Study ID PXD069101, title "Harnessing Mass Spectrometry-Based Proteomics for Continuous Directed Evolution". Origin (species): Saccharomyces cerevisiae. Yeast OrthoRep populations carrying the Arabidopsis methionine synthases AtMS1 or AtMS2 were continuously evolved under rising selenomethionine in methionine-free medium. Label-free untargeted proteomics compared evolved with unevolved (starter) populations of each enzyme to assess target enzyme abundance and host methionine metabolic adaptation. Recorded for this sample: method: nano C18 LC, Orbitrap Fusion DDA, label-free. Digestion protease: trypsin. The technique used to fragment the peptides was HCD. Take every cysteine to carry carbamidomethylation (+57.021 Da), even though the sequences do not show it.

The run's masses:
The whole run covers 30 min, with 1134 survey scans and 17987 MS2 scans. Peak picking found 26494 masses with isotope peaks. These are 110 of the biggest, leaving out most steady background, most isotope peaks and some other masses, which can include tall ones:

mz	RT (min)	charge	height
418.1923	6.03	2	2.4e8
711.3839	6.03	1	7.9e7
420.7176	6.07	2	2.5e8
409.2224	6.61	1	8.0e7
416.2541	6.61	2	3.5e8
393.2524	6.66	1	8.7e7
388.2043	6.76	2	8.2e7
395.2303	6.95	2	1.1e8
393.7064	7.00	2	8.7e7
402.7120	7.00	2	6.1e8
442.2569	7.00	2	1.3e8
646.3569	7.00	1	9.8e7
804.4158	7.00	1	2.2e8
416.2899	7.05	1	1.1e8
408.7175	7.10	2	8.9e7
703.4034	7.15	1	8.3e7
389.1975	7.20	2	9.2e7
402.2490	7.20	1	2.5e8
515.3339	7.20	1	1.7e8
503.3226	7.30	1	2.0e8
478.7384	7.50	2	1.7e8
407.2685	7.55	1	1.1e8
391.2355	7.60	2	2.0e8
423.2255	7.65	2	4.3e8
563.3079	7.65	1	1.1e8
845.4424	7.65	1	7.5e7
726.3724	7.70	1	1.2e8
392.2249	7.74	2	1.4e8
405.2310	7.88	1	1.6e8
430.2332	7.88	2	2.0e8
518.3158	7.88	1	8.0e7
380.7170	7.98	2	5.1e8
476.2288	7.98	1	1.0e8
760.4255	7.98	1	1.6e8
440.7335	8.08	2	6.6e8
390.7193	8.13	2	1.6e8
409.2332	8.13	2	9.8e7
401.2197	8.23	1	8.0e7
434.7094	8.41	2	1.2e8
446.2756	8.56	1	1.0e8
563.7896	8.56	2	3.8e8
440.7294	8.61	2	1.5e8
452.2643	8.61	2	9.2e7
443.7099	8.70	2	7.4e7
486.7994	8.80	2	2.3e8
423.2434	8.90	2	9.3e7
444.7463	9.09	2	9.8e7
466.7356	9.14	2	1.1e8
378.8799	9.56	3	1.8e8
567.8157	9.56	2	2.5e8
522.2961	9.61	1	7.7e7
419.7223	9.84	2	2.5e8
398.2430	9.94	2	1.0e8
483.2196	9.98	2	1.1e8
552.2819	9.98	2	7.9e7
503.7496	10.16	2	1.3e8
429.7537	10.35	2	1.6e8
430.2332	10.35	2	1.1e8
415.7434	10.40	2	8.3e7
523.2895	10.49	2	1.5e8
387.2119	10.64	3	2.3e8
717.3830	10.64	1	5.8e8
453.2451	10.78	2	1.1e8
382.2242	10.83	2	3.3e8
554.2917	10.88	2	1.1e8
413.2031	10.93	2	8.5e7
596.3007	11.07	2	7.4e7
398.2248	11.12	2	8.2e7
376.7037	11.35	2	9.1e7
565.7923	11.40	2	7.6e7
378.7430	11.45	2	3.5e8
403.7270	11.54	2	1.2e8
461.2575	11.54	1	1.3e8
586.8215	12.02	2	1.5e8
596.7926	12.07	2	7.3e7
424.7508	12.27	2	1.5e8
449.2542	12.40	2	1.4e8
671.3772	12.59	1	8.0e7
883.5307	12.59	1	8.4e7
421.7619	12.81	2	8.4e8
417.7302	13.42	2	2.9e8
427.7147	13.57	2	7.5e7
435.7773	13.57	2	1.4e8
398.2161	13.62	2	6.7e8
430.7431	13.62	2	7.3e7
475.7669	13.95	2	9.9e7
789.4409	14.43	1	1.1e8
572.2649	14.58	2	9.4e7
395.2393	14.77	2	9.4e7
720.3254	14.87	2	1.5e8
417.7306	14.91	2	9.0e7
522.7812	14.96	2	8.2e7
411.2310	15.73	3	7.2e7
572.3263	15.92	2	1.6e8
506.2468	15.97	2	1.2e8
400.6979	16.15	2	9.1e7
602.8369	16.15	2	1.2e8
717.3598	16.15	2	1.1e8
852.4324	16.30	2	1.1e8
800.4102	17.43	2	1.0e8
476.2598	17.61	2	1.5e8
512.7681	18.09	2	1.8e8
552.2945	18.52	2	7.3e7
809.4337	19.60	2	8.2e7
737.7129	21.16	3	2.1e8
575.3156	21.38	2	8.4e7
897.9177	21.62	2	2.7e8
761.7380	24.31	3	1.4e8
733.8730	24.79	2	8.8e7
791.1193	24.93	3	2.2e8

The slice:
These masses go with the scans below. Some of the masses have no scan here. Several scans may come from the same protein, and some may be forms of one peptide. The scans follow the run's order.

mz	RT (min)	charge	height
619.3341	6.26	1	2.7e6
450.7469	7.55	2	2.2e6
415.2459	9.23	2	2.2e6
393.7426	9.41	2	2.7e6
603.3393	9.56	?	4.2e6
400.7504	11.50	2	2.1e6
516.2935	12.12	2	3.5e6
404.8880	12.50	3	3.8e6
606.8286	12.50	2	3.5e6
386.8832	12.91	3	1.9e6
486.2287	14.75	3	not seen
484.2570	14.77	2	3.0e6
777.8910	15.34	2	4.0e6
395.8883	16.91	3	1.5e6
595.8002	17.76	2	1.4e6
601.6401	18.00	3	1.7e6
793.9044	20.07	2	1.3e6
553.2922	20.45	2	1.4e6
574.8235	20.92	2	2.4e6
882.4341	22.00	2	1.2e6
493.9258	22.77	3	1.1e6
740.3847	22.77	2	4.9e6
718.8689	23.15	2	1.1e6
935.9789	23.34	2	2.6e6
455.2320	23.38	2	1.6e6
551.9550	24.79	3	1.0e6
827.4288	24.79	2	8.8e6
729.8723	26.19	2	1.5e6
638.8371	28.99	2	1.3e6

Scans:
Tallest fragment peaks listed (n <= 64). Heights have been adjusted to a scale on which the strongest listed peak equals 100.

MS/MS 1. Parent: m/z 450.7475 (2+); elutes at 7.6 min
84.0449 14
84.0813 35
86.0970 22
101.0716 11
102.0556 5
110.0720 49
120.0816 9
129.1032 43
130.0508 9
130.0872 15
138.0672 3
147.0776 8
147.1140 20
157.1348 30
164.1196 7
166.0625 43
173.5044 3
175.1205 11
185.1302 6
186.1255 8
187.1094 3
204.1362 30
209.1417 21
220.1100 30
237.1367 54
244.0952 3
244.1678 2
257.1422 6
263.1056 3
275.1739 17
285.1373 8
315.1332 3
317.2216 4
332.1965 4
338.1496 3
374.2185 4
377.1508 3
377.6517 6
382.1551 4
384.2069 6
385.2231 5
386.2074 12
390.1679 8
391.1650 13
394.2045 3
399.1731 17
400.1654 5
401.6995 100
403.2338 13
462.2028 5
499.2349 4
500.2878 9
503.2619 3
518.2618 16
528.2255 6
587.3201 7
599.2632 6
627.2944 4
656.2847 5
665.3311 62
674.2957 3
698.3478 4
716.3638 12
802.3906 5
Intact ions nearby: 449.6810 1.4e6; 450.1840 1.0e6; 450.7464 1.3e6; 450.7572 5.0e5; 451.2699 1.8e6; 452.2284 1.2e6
Peak identities:
147.1140,y1 +K
275.1739,y2 +Q
332.1965,y3 +G
403.2338,y4 +A
500.2878,y5 +P
587.3201,y6 +S
716.3638,y7 +E
185.1302,b2 +AI
129.1032,y1-H2O
130.0872,y1-NH3
385.2231,y4-H2O
386.2074,y4-NH3
698.3478,y7-H2O
157.1348,a2
84.0449,E-H2O immonium
84.0813,K-NH3 immonium
86.0970,L/I immonium
101.0716,Q immonium
102.0556,E immonium
Sequence: AIESPAGQK
ID confidence: near certain, 99%
Other contenders: none
Protein: Putative nitroreductase HBN1 (HBN1, Q96VH4)
Probably mixed in: VHFDQAGK, charge 2, m/z 451.23; its peaks: y2 204.1362, b2 237.1367, b3 384.2069, b4 499.2349, y5 518.2618, b5 627.2944, y6 665.3311, y7 802.3906

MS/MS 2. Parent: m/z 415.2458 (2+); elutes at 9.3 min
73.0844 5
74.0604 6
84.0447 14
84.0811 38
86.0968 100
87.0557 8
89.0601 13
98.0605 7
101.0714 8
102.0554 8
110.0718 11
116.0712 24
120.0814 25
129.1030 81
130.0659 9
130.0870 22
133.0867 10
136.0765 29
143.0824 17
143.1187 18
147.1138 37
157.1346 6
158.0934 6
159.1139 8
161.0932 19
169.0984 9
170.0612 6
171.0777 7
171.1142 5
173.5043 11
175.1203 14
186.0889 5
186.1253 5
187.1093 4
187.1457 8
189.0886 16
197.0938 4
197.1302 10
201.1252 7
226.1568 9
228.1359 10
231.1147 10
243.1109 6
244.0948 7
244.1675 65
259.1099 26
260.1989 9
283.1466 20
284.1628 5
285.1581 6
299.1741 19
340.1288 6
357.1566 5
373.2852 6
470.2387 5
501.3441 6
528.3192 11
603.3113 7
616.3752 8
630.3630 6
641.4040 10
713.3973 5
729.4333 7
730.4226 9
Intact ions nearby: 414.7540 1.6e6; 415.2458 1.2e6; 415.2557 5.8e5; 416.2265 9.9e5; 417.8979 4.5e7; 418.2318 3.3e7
Peak identities:
147.1138,y1 +K
244.1675,y2 +P
528.3192,y5 +NAV
641.4040,y6 +L
189.0886,b2 +ST
129.1030,y1-H2O
130.0870,y1-NH3
226.1568,y2-H2O
171.0777,b2-H2O
284.1628,b3-H2O
161.0932,a2
285.1581,int NAV
299.1741,int LNA
74.0604,T immonium
84.0811,K-NH3 immonium
86.0968,L/I immonium
87.0557,N immonium
Sequence: STLNAVPK
ID confidence: near certain, 98%
Other contenders: none
Protein: Protein transport protein SEC24 (SEC24, P40482)

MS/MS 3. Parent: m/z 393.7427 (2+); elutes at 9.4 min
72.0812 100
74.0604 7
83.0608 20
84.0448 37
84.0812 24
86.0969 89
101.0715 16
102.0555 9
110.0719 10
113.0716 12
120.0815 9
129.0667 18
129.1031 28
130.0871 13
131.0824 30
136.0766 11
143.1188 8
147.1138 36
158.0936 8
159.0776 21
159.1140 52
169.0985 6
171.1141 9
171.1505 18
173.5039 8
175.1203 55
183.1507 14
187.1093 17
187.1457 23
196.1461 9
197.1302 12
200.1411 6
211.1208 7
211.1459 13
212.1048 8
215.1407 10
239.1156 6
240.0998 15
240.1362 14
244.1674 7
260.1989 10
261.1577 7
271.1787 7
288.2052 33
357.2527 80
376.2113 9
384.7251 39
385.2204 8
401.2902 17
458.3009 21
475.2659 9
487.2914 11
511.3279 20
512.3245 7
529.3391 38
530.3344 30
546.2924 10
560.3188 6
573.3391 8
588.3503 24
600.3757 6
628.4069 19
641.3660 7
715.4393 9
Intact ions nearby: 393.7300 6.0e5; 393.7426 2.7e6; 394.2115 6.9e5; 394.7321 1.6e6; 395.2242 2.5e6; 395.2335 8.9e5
Peak identities:
147.1138,y1 +K
260.1989,y2 +L
357.2527,y3 +P
458.3009,y4 +T
529.3391,y5 +A
628.4069,y6 +V
715.4393,y7 +S
159.0776,b2 +AS
129.1031,y1-H2O
130.0871,y1-NH3
511.3279,y5-H2O
240.1362,b3-H2O
131.0824,a2
143.1188,int VA-CO
159.1140,int SV-CO
169.0985,int SV-H2O
171.1141,int VA
183.1507,int PL-CO
187.1093,int SV
211.1459,int PL
72.0812,V immonium
74.0604,T immonium
84.0812,K-NH3 immonium
86.0969,L/I immonium
Sequence: ASVATPLK
ID confidence: near certain, 99%
Other contenders: none
Protein: Actin-related protein 2 (ARP2, P32381)

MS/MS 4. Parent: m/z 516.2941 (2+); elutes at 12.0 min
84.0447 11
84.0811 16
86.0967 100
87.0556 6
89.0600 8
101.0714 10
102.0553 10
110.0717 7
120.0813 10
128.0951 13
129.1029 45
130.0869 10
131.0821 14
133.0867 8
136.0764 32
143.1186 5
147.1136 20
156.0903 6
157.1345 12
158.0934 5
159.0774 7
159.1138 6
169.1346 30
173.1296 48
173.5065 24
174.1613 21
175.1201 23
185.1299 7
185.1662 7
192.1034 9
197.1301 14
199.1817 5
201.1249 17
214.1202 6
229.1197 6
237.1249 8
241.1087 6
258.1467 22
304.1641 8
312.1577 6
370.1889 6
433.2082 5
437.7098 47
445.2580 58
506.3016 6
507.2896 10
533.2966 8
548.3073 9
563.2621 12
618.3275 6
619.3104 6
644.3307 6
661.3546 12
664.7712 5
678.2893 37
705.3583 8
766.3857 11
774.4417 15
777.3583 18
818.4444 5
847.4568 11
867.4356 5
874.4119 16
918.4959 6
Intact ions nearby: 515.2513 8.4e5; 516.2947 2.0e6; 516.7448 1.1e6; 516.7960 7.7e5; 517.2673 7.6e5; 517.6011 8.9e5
Peak identities:
147.1136,y1 +K
533.2966,y5
661.3546,y6 +Q
774.4417,y7 +I
258.1467,b3 +SGL
129.1029,y1-H2O
130.0869,y1-NH3
644.3307,y6-NH3
507.2896,p-H2O^2
84.0447,E-H2O immonium
84.0811,K-NH3 immonium
86.0967,L/I immonium
101.0714,Q immonium
102.0553,E immonium
Sequence: SGLIQTGEVK
ID confidence: likely, 80%
Other contenders: none
Protein: ATP-dependent 6-phosphofructokinase subunit alpha (PFK1, P16861), if the peptide is right

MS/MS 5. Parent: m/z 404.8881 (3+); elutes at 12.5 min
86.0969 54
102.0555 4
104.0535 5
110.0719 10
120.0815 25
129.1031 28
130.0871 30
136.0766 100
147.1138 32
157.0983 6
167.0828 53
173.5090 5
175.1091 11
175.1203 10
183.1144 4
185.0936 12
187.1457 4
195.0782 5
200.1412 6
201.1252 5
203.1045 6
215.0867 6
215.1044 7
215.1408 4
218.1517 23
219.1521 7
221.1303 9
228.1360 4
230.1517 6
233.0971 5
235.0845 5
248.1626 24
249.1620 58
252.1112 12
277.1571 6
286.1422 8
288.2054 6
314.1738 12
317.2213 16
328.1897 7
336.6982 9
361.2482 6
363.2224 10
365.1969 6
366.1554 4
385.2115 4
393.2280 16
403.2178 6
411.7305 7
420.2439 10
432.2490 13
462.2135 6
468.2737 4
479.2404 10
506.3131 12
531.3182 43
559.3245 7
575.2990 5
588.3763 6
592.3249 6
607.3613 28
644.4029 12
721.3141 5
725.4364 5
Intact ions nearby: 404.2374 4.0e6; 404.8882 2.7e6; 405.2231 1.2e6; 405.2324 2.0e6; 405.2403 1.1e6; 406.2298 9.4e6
Peak identities:
147.1138,y1 +K
248.1626,y2 +T
361.2482,y3 +I
588.3763,y5 +NL
725.4364,y6 +H
363.2224,y6^2
420.2439,y7^2 +N
129.1031,y1-H2O
130.0871,y1-NH3
230.1517,y2-H2O
411.7305,y7-NH3^2
468.2737,y8-NH3^2
721.3141,b6-H2O
102.0555,a1
233.0971,a2
365.1969,int LNH
366.1554,int NHN
479.2404,int LNHN
86.0969,L/I immonium
104.0535,M immonium
110.0719,H immonium
Sequence: EMLNHNLITK
ID confidence: near certain, 99%
Other contenders: none
Protein: Succinate--CoA ligase [ADP-forming] subunit beta, mitochondrial (LSC2, P53312)

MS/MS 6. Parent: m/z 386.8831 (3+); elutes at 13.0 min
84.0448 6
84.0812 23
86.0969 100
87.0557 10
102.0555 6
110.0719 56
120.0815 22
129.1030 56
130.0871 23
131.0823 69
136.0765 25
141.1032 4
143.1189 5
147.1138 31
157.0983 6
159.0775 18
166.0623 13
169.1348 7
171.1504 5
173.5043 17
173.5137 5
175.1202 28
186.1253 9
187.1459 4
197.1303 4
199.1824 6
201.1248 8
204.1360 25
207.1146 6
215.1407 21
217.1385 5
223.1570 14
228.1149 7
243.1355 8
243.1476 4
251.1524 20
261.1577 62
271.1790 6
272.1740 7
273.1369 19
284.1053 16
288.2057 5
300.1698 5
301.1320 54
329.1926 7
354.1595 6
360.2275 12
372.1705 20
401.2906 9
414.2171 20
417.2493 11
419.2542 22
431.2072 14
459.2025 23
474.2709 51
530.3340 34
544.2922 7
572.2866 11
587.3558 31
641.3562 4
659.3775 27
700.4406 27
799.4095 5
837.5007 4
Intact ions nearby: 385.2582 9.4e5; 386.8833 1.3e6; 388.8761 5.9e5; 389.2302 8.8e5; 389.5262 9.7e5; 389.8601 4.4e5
Peak identities:
147.1138,y1 +K
204.1360,y2 +G
261.1577,y3 +G
131.0823,y3^2
360.2275,y4 +V
417.2493,y5 +G
474.2709,y6 +G
587.3558,y7 +I
700.4406,y8 +L
837.5007,y9 +H
419.2542,y9^2
159.0775,b2 +SA
459.2025,b4 +YH
572.2866,b5 +L
799.4095,b8 +IGG
129.1030,y1-H2O
130.0871,y1-NH3
186.1253,y2-H2O
243.1476,y3-H2O
431.2072,a4
544.2922,a5
157.0983,int GV
223.1570,int HL-CO
251.1524,int HL
273.1369,int YH-CO
301.1320,int YH
372.1705,int AYH
414.2171,int YHL
84.0812,K-NH3 immonium
86.0969,L/I immonium
110.0719,H immonium
136.0765,Y immonium
Sequence: SAYHLIGGVGGK
ID confidence: near certain, 99%
Other contenders: none
Protein: Protein transport protein SEC24 (SEC24, P40482)

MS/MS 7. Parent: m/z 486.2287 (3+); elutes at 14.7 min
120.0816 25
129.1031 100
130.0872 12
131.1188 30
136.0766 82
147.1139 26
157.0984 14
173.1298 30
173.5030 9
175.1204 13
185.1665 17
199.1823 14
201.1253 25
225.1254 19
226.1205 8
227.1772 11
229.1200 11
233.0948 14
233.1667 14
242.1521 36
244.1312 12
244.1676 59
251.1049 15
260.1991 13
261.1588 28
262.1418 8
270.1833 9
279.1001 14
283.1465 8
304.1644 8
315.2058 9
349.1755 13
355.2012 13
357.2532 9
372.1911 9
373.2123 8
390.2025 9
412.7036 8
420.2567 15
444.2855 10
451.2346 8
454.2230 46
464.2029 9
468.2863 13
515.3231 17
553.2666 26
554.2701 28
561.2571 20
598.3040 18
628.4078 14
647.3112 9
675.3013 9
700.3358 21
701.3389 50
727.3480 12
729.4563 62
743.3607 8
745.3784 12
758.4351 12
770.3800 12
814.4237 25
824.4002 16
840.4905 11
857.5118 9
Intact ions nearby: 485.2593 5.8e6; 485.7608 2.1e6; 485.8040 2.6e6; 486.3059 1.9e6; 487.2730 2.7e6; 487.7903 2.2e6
Peak identities:
147.1139,y1 +K
262.1418,y2 +D
349.1755,y3 +S
464.2029,y4 +N[+0.9840]
561.2571,y5 +P
675.3013,y6 +N
647.3112,y11^2
279.1001,b2 +YD
129.1031,y1-H2O
130.0872,y1-NH3
244.1312,y2-H2O
251.1049,a2
120.0816,F immonium
136.0766,Y immonium
Sequence: YDLDFKNPN[+0.9840]SDK
ID confidence: near certain, 98%
Other contenders: none
Protein: Enolase 1 (ENO1, P00924)

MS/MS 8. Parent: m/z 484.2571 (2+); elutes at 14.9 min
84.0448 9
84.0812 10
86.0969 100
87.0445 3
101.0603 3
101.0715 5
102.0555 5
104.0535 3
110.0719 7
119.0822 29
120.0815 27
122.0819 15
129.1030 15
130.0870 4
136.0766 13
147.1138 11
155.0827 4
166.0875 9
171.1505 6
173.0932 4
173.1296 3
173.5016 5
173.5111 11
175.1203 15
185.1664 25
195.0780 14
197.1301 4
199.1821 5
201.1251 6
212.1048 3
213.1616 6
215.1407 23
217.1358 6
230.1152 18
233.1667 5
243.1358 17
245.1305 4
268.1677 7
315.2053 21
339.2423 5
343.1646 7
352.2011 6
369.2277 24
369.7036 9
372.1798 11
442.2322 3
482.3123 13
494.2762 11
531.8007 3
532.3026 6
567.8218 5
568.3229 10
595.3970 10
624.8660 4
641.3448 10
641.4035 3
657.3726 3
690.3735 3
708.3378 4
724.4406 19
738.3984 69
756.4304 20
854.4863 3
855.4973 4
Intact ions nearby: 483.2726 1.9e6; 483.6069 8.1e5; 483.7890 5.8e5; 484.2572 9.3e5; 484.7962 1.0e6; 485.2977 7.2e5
Peak identities:
175.1203,y1 +R
494.2762,y4 +FTA
641.3448,y5 +F
738.3984,y6 +P
369.7036,y6^2
230.1152,b2 +TQ
212.1048,b2-H2O
84.0448,Q-NH3 immonium
101.0715,Q immonium
120.0815,F immonium
Sequence: TQPFFTAR
ID confidence: very likely, 95%
Other contenders: none
Protein: Non-selective voltage-gated ion channel 1 (POR1, P04840)

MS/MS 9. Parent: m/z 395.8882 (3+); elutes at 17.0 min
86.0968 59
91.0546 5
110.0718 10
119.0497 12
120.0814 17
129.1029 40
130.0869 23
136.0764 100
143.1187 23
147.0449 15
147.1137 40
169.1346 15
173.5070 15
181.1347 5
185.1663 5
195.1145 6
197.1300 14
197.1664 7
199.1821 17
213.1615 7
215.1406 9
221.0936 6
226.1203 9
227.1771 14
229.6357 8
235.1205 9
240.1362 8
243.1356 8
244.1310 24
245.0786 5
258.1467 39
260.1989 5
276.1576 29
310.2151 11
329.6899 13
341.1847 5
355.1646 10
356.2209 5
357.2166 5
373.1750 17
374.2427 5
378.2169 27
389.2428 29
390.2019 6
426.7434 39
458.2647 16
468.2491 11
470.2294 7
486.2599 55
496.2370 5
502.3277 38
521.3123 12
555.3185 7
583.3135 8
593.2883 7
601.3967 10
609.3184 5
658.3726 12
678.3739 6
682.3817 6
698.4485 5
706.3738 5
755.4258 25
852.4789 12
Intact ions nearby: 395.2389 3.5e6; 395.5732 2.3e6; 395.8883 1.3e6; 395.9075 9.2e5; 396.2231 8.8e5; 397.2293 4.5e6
Peak identities:
147.1137,y1 +K
260.1989,y2 +I
374.2427,y3 +N
521.3123,y4 +F
658.3726,y5 +H
329.6899,y5^2
755.4258,y6 +P
378.2169,y6^2
852.4789,y7 +P
426.7434,y7^2
221.0936,b2 +YG
129.1029,y1-H2O
130.0869,y1-NH3
357.2166,y3-NH3
496.2370,int PHFN
593.2883,int PPHFN
609.3184,int PHFNI
706.3738,int PPHFNI
86.0968,L/I immonium
110.0718,H immonium
120.0814,F immonium
136.0764,Y immonium
Sequence: YGLPPHFNIK
ID confidence: near certain, 99%
Other contenders: none
Protein: V-type proton ATPase subunit C (VMA5, P31412)
Probably mixed in: KDEIPVLLEK, charge 3, m/z 395.24; its peaks: b2 244.1310, y2 276.1576, b3 373.1750, y3 389.2428, b4 486.2599, y4 502.3277, b5 583.3135, y5 601.3967, b6 682.3817, y6 698.4485

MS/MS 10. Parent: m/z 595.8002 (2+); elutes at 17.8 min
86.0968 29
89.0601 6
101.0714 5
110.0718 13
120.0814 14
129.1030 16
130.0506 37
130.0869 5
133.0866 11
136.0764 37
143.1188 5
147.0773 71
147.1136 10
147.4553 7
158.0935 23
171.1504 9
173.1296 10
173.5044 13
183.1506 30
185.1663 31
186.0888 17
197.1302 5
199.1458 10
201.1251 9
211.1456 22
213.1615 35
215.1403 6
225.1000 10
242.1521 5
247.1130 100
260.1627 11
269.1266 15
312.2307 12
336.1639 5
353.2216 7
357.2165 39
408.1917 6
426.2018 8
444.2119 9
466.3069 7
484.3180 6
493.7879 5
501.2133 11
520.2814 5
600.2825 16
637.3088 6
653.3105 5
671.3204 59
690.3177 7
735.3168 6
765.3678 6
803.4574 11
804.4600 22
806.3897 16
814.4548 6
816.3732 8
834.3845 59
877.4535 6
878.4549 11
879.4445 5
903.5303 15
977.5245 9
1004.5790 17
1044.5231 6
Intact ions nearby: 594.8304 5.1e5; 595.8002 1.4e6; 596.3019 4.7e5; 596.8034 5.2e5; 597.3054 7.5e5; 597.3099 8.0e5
Peak identities:
147.0773,y1 +Q
260.1627,y2 +I
357.2165,y3 +P
520.2814,y4 +Y
225.1000,b2 +HS
501.2133,b4 +EF
600.2825,b5 +V
671.3204,b6 +A
336.1639,b6^2
834.3845,b7 +Y
1044.5231,b9 +PI
130.0506,y1-NH3
242.1521,y2-H2O
653.3105,b6-H2O
816.3732,b7-H2O
806.3897,a7
183.1506,int PI-CO
211.1456,int PI
86.0968,L/I immonium
101.0714,Q immonium
110.0718,H immonium
120.0814,F immonium
136.0764,Y immonium
Sequence: HSEFVAYPIQ
ID confidence: near certain, 99%
Other contenders: none
Protein: ATP-dependent molecular chaperone HSC82 (HSC82, P15108) (or a close relative)

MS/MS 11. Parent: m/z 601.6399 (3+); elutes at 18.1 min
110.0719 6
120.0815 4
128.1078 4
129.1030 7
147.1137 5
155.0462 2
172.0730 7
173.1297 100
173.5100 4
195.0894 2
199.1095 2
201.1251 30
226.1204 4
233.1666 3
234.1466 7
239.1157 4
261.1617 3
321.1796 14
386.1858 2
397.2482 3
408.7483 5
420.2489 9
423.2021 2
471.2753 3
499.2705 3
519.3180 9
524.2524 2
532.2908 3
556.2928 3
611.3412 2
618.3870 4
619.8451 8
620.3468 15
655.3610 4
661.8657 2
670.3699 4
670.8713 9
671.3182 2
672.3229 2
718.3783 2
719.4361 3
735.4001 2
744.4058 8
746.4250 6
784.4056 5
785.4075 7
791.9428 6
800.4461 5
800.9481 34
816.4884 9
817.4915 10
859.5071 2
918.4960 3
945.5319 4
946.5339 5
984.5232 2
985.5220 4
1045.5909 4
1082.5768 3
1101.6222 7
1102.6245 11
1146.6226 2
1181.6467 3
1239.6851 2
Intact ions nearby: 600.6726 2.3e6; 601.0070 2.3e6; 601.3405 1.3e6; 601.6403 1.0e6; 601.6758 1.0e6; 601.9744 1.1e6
Peak identities:
147.1137,y1 +K
532.2908,y4 +THF
746.4250,y6 +TI
859.5071,y7 +L
1146.6226,y10 +TDA
172.0730,b2 +GN
129.1030,y1-H2O
155.0462,b2-NH3
110.0719,H immonium
120.0815,F immonium
Sequence: GNVEEQTDALTITHFK
ID confidence: very likely, 90%
Other contenders: none
Protein: Reduced viability upon starvation protein 167 (RVS167, P39743)

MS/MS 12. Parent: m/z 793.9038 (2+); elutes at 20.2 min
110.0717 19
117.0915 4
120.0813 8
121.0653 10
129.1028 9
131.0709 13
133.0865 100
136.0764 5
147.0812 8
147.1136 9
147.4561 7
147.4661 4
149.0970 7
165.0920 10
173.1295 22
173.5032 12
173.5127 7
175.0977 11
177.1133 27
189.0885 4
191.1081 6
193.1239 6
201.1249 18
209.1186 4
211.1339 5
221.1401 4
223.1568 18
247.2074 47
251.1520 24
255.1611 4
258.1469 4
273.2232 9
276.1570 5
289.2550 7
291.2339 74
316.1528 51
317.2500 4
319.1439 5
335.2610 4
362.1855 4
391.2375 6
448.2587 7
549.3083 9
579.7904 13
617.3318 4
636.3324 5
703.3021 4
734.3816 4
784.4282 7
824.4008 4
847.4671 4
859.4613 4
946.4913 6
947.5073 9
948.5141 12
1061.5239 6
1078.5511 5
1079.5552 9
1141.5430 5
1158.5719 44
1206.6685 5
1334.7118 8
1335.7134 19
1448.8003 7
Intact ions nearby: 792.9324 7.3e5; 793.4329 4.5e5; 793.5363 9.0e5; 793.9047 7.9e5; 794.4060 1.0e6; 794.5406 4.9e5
Peak identities:
147.1136,y1 +K
276.1570,y2 +E
617.3318,y5 +NVQ
859.4613,y7 +LE
946.4913,y8 +S
1061.5239,y9 +D
1158.5719,y10 +P
579.7904,y10^2
636.3324,y11^2 +L
201.1249,b2 +SI
316.1528,b3 +D
129.1028,y1-H2O
258.1469,y2-H2O
1141.5430,y10-NH3
173.1295,a2
Sequence: SIDLPDSLENVQEK
ID confidence: near certain, 99%
Other contenders: none
Protein: GTP-binding protein RHO1 (RHO1, P06780)

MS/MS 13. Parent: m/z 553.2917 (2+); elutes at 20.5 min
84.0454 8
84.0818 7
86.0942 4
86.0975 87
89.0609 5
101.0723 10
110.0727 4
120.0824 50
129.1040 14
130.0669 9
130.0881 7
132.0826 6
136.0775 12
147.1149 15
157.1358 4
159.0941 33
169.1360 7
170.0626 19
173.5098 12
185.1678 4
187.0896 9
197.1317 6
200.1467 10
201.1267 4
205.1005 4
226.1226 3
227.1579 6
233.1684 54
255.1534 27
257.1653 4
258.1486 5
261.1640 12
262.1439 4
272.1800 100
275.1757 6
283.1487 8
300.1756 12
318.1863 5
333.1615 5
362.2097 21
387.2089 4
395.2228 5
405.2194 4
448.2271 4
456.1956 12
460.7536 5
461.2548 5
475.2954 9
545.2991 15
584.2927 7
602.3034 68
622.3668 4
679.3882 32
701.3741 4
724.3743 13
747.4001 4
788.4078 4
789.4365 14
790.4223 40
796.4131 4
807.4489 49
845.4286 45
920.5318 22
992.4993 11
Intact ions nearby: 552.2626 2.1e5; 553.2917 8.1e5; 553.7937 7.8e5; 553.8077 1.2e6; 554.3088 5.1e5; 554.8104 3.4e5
Peak identities:
147.1149,y1 +K
262.1439,y2 +D
448.2271,y3 +W
602.3034,y5 +PG
701.3741,y6 +V
788.4078,y7 +S
845.4286,y8 +G
992.4993,y9 +F
261.1640,b2 +LF
318.1863,b3 +G
405.2194,b4 +S
129.1040,y1-H2O
130.0881,y1-NH3
584.2927,y5-H2O
300.1756,b3-H2O
387.2089,b4-H2O
233.1684,a2
169.1360,int VP-CO
197.1317,int VP
205.1005,int FG
456.1956,int PGWD
84.0818,K-NH3 immonium
86.0975,L/I immonium
120.0824,F immonium
159.0941,W immonium
Sequence: LFGSVPGWDK
ID confidence: near certain, 99%
Other contenders: none
Protein: Diphosphomevalonate decarboxylase (MVD1, P32377)

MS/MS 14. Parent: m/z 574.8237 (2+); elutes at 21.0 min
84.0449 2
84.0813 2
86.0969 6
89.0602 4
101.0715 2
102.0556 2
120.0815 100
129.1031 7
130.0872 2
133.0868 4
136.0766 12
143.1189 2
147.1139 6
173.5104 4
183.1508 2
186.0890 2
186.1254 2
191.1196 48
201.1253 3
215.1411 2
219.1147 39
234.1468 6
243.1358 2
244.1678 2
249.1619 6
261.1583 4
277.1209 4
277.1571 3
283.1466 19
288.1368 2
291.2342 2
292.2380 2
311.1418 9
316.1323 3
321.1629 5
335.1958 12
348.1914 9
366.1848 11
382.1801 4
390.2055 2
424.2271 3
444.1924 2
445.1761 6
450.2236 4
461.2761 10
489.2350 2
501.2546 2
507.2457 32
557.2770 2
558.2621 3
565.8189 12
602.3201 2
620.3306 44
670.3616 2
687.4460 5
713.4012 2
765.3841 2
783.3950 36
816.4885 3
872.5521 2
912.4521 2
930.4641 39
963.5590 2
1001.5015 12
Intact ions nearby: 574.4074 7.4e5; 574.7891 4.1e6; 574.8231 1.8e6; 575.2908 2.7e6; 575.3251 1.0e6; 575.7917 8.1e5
Peak identities:
147.1139,y1 +K
261.1583,y2 +N
348.1914,y3 +S
461.2761,y4 +L
687.4460,y6 +LI
816.4885,y7 +E
963.5590,y8 +F
186.0890,b2 +QG
129.1031,y1-H2O
130.0872,y1-NH3
316.1323,b3-NH3
444.1924,b4-H2O
445.1761,b4-NH3
557.2770,b5-H2O
558.2621,b5-NH3
670.3616,b6-H2O
101.0715,a1
565.8189,p-H2O^2
390.2055,int FEL
84.0449,E-H2O immonium
84.0813,K-NH3 immonium
86.0969,L/I immonium
102.0556,E immonium
120.0815,F immonium
Sequence: QGFELILSNK
ID confidence: near certain, 99%
Other contenders: none
Protein: Succinate--CoA ligase [ADP-forming] subunit beta, mitochondrial (LSC2, P53312)
Probably mixed in: FAFYLGDTSK, charge 2, m/z 574.79; its peaks: b2 219.1147, y2 234.1468, y3 335.1958, b3 366.1848, y4 450.2236, y5 507.2457, y6 620.3306, y7 783.3950, y8 930.4641, y9 1001.5015

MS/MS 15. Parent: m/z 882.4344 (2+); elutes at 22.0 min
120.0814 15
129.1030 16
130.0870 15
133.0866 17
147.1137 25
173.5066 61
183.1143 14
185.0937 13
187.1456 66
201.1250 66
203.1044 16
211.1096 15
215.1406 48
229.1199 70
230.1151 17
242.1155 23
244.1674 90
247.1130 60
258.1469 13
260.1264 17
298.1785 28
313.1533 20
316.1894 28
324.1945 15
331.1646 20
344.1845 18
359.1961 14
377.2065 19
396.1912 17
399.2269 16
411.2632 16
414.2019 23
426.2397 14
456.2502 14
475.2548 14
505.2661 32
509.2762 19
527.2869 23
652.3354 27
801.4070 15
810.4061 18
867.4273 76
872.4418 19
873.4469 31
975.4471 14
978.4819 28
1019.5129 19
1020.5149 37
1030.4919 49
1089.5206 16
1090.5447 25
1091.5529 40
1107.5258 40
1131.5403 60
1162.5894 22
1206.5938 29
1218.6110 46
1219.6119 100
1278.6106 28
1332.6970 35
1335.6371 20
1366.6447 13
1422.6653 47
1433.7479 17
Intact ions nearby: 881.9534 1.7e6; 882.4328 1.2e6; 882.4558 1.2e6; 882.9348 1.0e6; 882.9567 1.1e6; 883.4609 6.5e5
Peak identities:
147.1137,y1 +K
377.2065,y3 +TE
505.2661,y5 +GA
652.3354,y6 +F
810.4061,y8 +SA
867.4273,y9 +G
1030.4919,y10 +Y
1131.5403,y11 +T
1278.6106,y12 +F
1422.6653,y14 +GS
229.1199,b2 +EV
399.2269,b4 +IG
129.1030,y1-H2O
130.0870,y1-NH3
258.1469,y2-H2O
359.1961,y3-H2O
211.1096,b2-H2O
324.1945,b3-H2O
201.1250,a2
230.1151,int GAT
120.0814,F immonium
Sequence: EVIGSFTYGSAFGATEK
ID confidence: near certain, 99%
Other contenders: none
Protein: Uncharacterized protein YMR315W (YMR315W, Q04869)

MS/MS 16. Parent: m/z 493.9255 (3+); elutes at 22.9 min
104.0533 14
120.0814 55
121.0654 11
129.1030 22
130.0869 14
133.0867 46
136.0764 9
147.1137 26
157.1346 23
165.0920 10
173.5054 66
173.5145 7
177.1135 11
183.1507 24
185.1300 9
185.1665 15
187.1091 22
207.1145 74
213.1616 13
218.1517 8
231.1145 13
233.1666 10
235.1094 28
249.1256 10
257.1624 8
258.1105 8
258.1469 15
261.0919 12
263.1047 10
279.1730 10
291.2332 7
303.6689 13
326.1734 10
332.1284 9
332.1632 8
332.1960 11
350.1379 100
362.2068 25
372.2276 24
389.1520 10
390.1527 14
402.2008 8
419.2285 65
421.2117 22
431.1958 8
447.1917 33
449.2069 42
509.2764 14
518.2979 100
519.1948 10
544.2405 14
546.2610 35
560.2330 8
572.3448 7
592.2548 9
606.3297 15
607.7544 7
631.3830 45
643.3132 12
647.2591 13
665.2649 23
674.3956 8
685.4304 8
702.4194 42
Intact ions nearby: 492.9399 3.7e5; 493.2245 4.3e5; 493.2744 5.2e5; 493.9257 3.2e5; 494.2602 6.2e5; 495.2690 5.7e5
Peak identities:
147.1137,y1 +K
218.1517,y2 +A
332.1960,y3 +N
419.2285,y4 +S
518.2979,y5 +V
631.3830,y6 +I
702.4194,y7 +A
665.2649,b6
129.1030,y1-H2O
130.0869,y1-NH3
402.2008,y4-NH3
390.1527,b3-H2O
519.1948,b4-H2O
647.2591,b6-H2O
249.1256,a2
258.1105,int EAG
332.1284,int MEA
389.1520,int MEAG
104.0533,M immonium
120.0814,F immonium
Sequence: EFMEAGIAIVSNAK
ID confidence: near certain, 99%
Other contenders: none
Protein: Aspartate-semialdehyde dehydrogenase (HOM2, P13663)

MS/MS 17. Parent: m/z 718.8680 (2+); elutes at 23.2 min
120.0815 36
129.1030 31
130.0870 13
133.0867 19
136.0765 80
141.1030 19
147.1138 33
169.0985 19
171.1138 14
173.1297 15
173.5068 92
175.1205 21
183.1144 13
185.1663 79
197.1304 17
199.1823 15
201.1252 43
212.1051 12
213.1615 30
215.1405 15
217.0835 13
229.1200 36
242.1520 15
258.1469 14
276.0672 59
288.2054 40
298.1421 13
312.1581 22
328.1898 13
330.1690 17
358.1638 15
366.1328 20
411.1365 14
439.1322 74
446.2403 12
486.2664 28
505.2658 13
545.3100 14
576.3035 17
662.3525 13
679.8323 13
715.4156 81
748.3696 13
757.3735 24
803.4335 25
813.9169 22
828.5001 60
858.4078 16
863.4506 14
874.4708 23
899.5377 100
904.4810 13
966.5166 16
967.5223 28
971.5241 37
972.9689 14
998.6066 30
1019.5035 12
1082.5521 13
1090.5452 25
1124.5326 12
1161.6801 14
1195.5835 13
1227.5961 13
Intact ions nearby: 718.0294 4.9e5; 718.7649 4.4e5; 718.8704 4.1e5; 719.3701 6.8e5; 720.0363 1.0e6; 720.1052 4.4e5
Peak identities:
175.1205,y1 +R
446.2403,y4 +EAA
545.3100,y5 +V
715.4156,y7 +GL
828.5001,y8 +L
899.5377,y9 +A
998.6066,y10 +V
1161.6801,y11 +Y
276.0672,b2 +CD
439.1322,b3 +Y
411.1365,a3
242.1520,int ALG
136.0765,Y immonium
Sequence: CDYVALGLVEAAR
ID confidence: near certain, 99%
Other contenders: none
Protein: Succinate--CoA ligase [ADP-forming] subunit beta, mitochondrial (LSC2, P53312)

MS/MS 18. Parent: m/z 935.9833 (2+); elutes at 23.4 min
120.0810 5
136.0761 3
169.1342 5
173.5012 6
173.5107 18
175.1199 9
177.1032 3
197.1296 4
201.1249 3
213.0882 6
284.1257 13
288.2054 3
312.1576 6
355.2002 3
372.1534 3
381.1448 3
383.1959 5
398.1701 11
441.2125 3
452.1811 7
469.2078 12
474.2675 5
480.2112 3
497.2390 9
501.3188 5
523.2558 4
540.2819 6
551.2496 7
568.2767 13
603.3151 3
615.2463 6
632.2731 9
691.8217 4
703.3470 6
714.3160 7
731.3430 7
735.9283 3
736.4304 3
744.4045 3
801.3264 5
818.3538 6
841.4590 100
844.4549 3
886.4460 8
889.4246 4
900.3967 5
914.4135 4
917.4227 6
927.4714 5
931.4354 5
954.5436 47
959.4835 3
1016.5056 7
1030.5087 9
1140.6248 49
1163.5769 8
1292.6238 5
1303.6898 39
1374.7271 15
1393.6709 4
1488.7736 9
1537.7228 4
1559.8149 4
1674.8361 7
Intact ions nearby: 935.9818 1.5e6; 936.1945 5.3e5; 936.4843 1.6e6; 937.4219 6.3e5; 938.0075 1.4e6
Peak identities:
175.1199,y1 +R
288.2054,y2 +I
501.3188,y4 +NV
744.4045,y6 +NE
841.4590,y7 +P
954.5436,y8 +L
1140.6248,y9 +W
1303.6898,y10 +Y
1374.7271,y11 +A
1488.7736,y12 +N
1559.8149,y13 +A
1674.8361,y14 +D
886.4460,y15^2 +P
197.1296,b2 +VP
312.1576,b3 +D
383.1959,b4 +A
497.2390,b5 +N
568.2767,b6 +A
731.3430,b7 +Y
917.4227,b8 +W
1030.5087,b9 +L
480.2112,b5-NH3
551.2496,b6-NH3
714.3160,b7-NH3
900.3967,b8-NH3
169.1342,a2
355.2002,a4
540.2819,a6
703.3470,a7
889.4246,a8
927.4714,p-NH3^2
213.0882,int PD
284.1257,int PDA
372.1534,int DANA
398.1701,int PDAN
469.2078,int PDANA
632.2731,int PDANAY
136.0761,Y immonium
Sequence: VPDANAYWLPNENVIR
ID confidence: near certain, 99%
Other contenders: none
Protein: Dihydrolipoyllysine-residue acetyltransferase component of pyruvate dehydrogenase complex, mitochondrial (LAT1, P12695)

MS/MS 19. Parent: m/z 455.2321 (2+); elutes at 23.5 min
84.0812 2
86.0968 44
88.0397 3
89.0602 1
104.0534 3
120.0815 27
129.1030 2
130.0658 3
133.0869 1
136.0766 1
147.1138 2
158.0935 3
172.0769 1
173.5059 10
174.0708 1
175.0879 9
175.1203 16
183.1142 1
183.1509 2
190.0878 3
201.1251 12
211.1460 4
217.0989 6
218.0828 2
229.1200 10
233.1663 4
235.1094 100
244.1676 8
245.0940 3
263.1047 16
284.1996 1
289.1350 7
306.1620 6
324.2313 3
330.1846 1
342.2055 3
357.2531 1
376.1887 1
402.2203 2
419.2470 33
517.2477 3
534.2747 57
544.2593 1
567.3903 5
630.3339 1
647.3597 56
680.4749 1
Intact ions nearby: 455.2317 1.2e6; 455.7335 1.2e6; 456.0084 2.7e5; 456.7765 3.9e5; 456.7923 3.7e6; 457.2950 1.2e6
Peak identities:
175.1203,y1 +R
306.1620,y2 +M
419.2470,y3 +L
534.2747,y4 +D
647.3597,y5 +I
263.1047,b2 +DF
376.1887,b3 +I
158.0935,y1-NH3
289.1350,y2-NH3
402.2203,y3-NH3
517.2477,y4-NH3
630.3339,y5-NH3
245.0940,b2-H2O
88.0397,a1
235.1094,a2
201.1251,int ID-CO
229.1200,int ID
342.2055,int IDL
86.0968,L/I immonium
104.0534,M immonium
120.0815,F immonium
Sequence: DFIDLMR
ID confidence: near certain, 99%
Other contenders: none
Protein: Citrate synthase, mitochondrial (CIT1, P00890)

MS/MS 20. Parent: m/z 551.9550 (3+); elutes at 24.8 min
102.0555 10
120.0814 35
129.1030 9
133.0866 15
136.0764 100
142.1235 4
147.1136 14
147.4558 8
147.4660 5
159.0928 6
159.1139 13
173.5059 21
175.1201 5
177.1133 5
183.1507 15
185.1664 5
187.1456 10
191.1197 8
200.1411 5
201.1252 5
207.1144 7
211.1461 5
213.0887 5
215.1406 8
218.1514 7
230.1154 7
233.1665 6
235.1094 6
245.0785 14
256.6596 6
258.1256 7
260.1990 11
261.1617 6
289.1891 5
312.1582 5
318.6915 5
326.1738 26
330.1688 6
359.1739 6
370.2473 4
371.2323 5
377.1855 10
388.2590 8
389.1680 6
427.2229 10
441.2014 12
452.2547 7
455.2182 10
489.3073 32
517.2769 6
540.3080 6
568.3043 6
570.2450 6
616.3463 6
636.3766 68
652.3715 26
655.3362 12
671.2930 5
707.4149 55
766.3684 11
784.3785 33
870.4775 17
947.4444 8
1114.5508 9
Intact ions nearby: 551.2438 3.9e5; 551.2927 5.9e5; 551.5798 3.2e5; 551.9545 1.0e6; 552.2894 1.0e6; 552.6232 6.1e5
Peak identities:
147.1136,y1 +K
260.1990,y2 +L
388.2590,y3 +Q
489.3073,y4 +T
636.3766,y5 +F
318.6915,y5^2
707.4149,y6 +A
870.4775,y7 +Y
1114.5508,y9 +DE
215.1406,b2 +LT
330.1688,b3 +D
427.2229,b4 +P
540.3080,b5 +I
655.3362,b6 +D
784.3785,b7 +E
947.4444,b8 +Y
129.1030,y1-H2O
370.2473,y3-H2O
371.2323,y3-NH3
312.1582,b3-H2O
766.3684,b7-H2O
187.1456,a2
183.1507,int PI-CO
207.1144,int YA-CO
211.1461,int PI
213.0887,int DP
230.1154,int TQ
235.1094,int YA
245.0785,int DE
326.1738,int DPI
359.1739,int FTQ-H2O
377.1855,int FTQ
441.2014,int DPID
455.2182,int PIDE
102.0555,E immonium
120.0814,F immonium
136.0764,Y immonium
Sequence: LTDPIDEYAFTQLK
ID confidence: near certain, 99%
Other contenders: none
Protein: ATP-dependent molecular chaperone HSC82 (HSC82, P15108) (or a close relative)

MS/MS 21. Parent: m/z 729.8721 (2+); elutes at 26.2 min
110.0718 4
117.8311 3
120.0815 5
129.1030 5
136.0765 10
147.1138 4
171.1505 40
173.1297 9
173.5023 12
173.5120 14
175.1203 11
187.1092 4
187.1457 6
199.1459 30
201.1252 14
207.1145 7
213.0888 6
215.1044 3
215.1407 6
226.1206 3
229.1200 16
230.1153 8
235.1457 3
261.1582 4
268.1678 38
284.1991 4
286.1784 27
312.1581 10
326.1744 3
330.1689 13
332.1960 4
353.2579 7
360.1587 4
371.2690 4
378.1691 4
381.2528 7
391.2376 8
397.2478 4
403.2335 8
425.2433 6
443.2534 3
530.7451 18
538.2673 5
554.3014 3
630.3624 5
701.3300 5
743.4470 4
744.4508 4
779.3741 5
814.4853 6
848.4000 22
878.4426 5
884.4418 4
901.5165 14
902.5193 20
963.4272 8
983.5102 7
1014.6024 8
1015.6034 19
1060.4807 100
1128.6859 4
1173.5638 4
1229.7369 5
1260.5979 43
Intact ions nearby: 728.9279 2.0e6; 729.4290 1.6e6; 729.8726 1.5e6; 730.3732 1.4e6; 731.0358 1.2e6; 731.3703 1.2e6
Peak identities:
175.1203,y1 +R
538.2673,y4 +TFD
701.3300,y5 +Y
848.4000,y6 +F
963.4272,y7 +D
1060.4807,y8 +P
530.7451,y8^2
1173.5638,y9 +L
1260.5979,y10 +S
199.1459,b2 +VV
286.1784,b3 +S
268.1678,b3-H2O
381.2528,b4-H2O
171.1505,a2
173.1297,int SL-CO
187.1092,int VS
201.1252,int SL
213.0888,int PD
326.1744,int LPD
360.1587,int PDF
397.2478,int VSLP
120.0815,F immonium
136.0765,Y immonium
Sequence: VVSLPDFYTFDR
ID confidence: near certain, 99%
Other contenders: none
Protein: Transketolase 2 (TKL2, P33315)

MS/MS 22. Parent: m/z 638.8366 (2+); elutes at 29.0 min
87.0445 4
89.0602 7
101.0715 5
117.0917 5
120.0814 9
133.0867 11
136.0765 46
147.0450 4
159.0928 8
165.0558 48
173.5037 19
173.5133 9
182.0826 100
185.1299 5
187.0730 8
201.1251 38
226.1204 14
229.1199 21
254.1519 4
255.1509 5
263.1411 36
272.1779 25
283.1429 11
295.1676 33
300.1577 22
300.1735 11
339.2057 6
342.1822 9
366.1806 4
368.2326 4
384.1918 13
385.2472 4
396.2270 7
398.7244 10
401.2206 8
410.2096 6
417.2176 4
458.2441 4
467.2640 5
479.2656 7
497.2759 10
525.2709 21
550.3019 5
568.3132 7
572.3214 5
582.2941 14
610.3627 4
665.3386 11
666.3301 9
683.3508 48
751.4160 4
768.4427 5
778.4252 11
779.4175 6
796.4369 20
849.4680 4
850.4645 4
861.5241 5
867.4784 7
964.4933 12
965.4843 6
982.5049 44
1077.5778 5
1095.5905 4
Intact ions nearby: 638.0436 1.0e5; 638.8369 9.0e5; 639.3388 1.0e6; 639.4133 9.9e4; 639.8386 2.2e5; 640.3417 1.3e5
Peak identities:
182.0826,y1 +Y
295.1676,y2 +L
300.1735,b2 +WL
401.2206,b3 +T
458.2441,b4 +G
683.3508,b6 +PQ
796.4369,b7 +L
867.4784,b8 +A
982.5049,b9 +D
1095.5905,b10 +L
665.3386,b6-H2O
666.3301,b6-NH3
778.4252,b7-H2O
779.4175,b7-NH3
849.4680,b8-H2O
964.4933,b9-H2O
965.4843,b9-NH3
1077.5778,b10-H2O
272.1779,a2
768.4427,a7
185.1299,int LA
187.0730,int AD
201.1251,int DL-CO
226.1204,int PQ
229.1199,int DL
283.1429,int GPQ
300.1577,int LAD
339.2057,int PQL
384.1918,int TGPQ
396.2270,int GPQL
525.2709,int PQLAD
101.0715,Q immonium
136.0765,Y immonium
159.0928,W immonium
850.4645,b8-H2O isotope
Sequence: WLTGPQLADLY
ID confidence: near certain, 99%
Other contenders: none
Protein: Enolase 1 (ENO1, P00924)

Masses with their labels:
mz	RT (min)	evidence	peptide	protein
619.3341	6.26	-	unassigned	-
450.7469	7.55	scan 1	AIESPAGQK	HBN1
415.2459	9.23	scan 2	STLNAVPK	SEC24
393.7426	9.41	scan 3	ASVATPLK	ARP2
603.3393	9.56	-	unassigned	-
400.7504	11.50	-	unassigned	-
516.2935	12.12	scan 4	SGLIQTGEVK (uncertain)	PFK1, if the peptide is right
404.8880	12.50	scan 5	EMLNHNLITK	LSC2
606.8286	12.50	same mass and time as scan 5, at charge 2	EMLNHNLITK	LSC2
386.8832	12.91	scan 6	SAYHLIGGVGGK	SEC24
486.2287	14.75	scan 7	YDLDFKNPN[+0.9840]SDK	ENO1
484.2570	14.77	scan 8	TQPFFTAR	POR1
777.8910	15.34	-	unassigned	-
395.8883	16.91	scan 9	YGLPPHFNIK	VMA5
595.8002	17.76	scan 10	HSEFVAYPIQ	HSC82 (or a close relative)
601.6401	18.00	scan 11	GNVEEQTDALTITHFK	RVS167
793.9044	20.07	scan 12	SIDLPDSLENVQEK	RHO1
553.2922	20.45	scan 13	LFGSVPGWDK	MVD1
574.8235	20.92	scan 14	QGFELILSNK	LSC2
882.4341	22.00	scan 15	EVIGSFTYGSAFGATEK	YMR315W
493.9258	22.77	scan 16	EFMEAGIAIVSNAK	HOM2
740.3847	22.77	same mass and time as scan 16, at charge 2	EFMEAGIAIVSNAK	HOM2
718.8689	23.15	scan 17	CDYVALGLVEAAR	LSC2
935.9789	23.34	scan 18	VPDANAYWLPNENVIR	LAT1
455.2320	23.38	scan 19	DFIDLMR	CIT1
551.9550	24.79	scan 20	LTDPIDEYAFTQLK	HSC82 (or a close relative)
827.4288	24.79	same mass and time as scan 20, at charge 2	LTDPIDEYAFTQLK	HSC82 (or a close relative)
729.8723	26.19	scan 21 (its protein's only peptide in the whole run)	VVSLPDFYTFDR	TKL2 (rests on one peptide)
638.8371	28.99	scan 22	WLTGPQLADLY	ENO1

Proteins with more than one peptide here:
- Scans 2 and 6: 2 peptides of Protein transport protein SEC24 (SEC24, P40482). These scans cover residues 184-191 and 430-441 of its 926 residues.
- Scans 5, 14 and 17: 3 peptides of Succinate--CoA ligase [ADP-forming] subunit beta, mitochondrial (LSC2, P53312). These scans cover residues 112-121, 340-349 and 365-377 of its 427 residues.
- Scans 7 and 22: 2 peptides of Enolase 1 (ENO1, P00924). These scans cover residues 259-270 and 273-283 of its 437 residues.
- Scans 10 and 20: 2 peptides of ATP-dependent molecular chaperone HSC82 (HSC82, P15108). These scans cover residues 197-206 and 497-510 of its 705 residues. Each could also come from a close relative.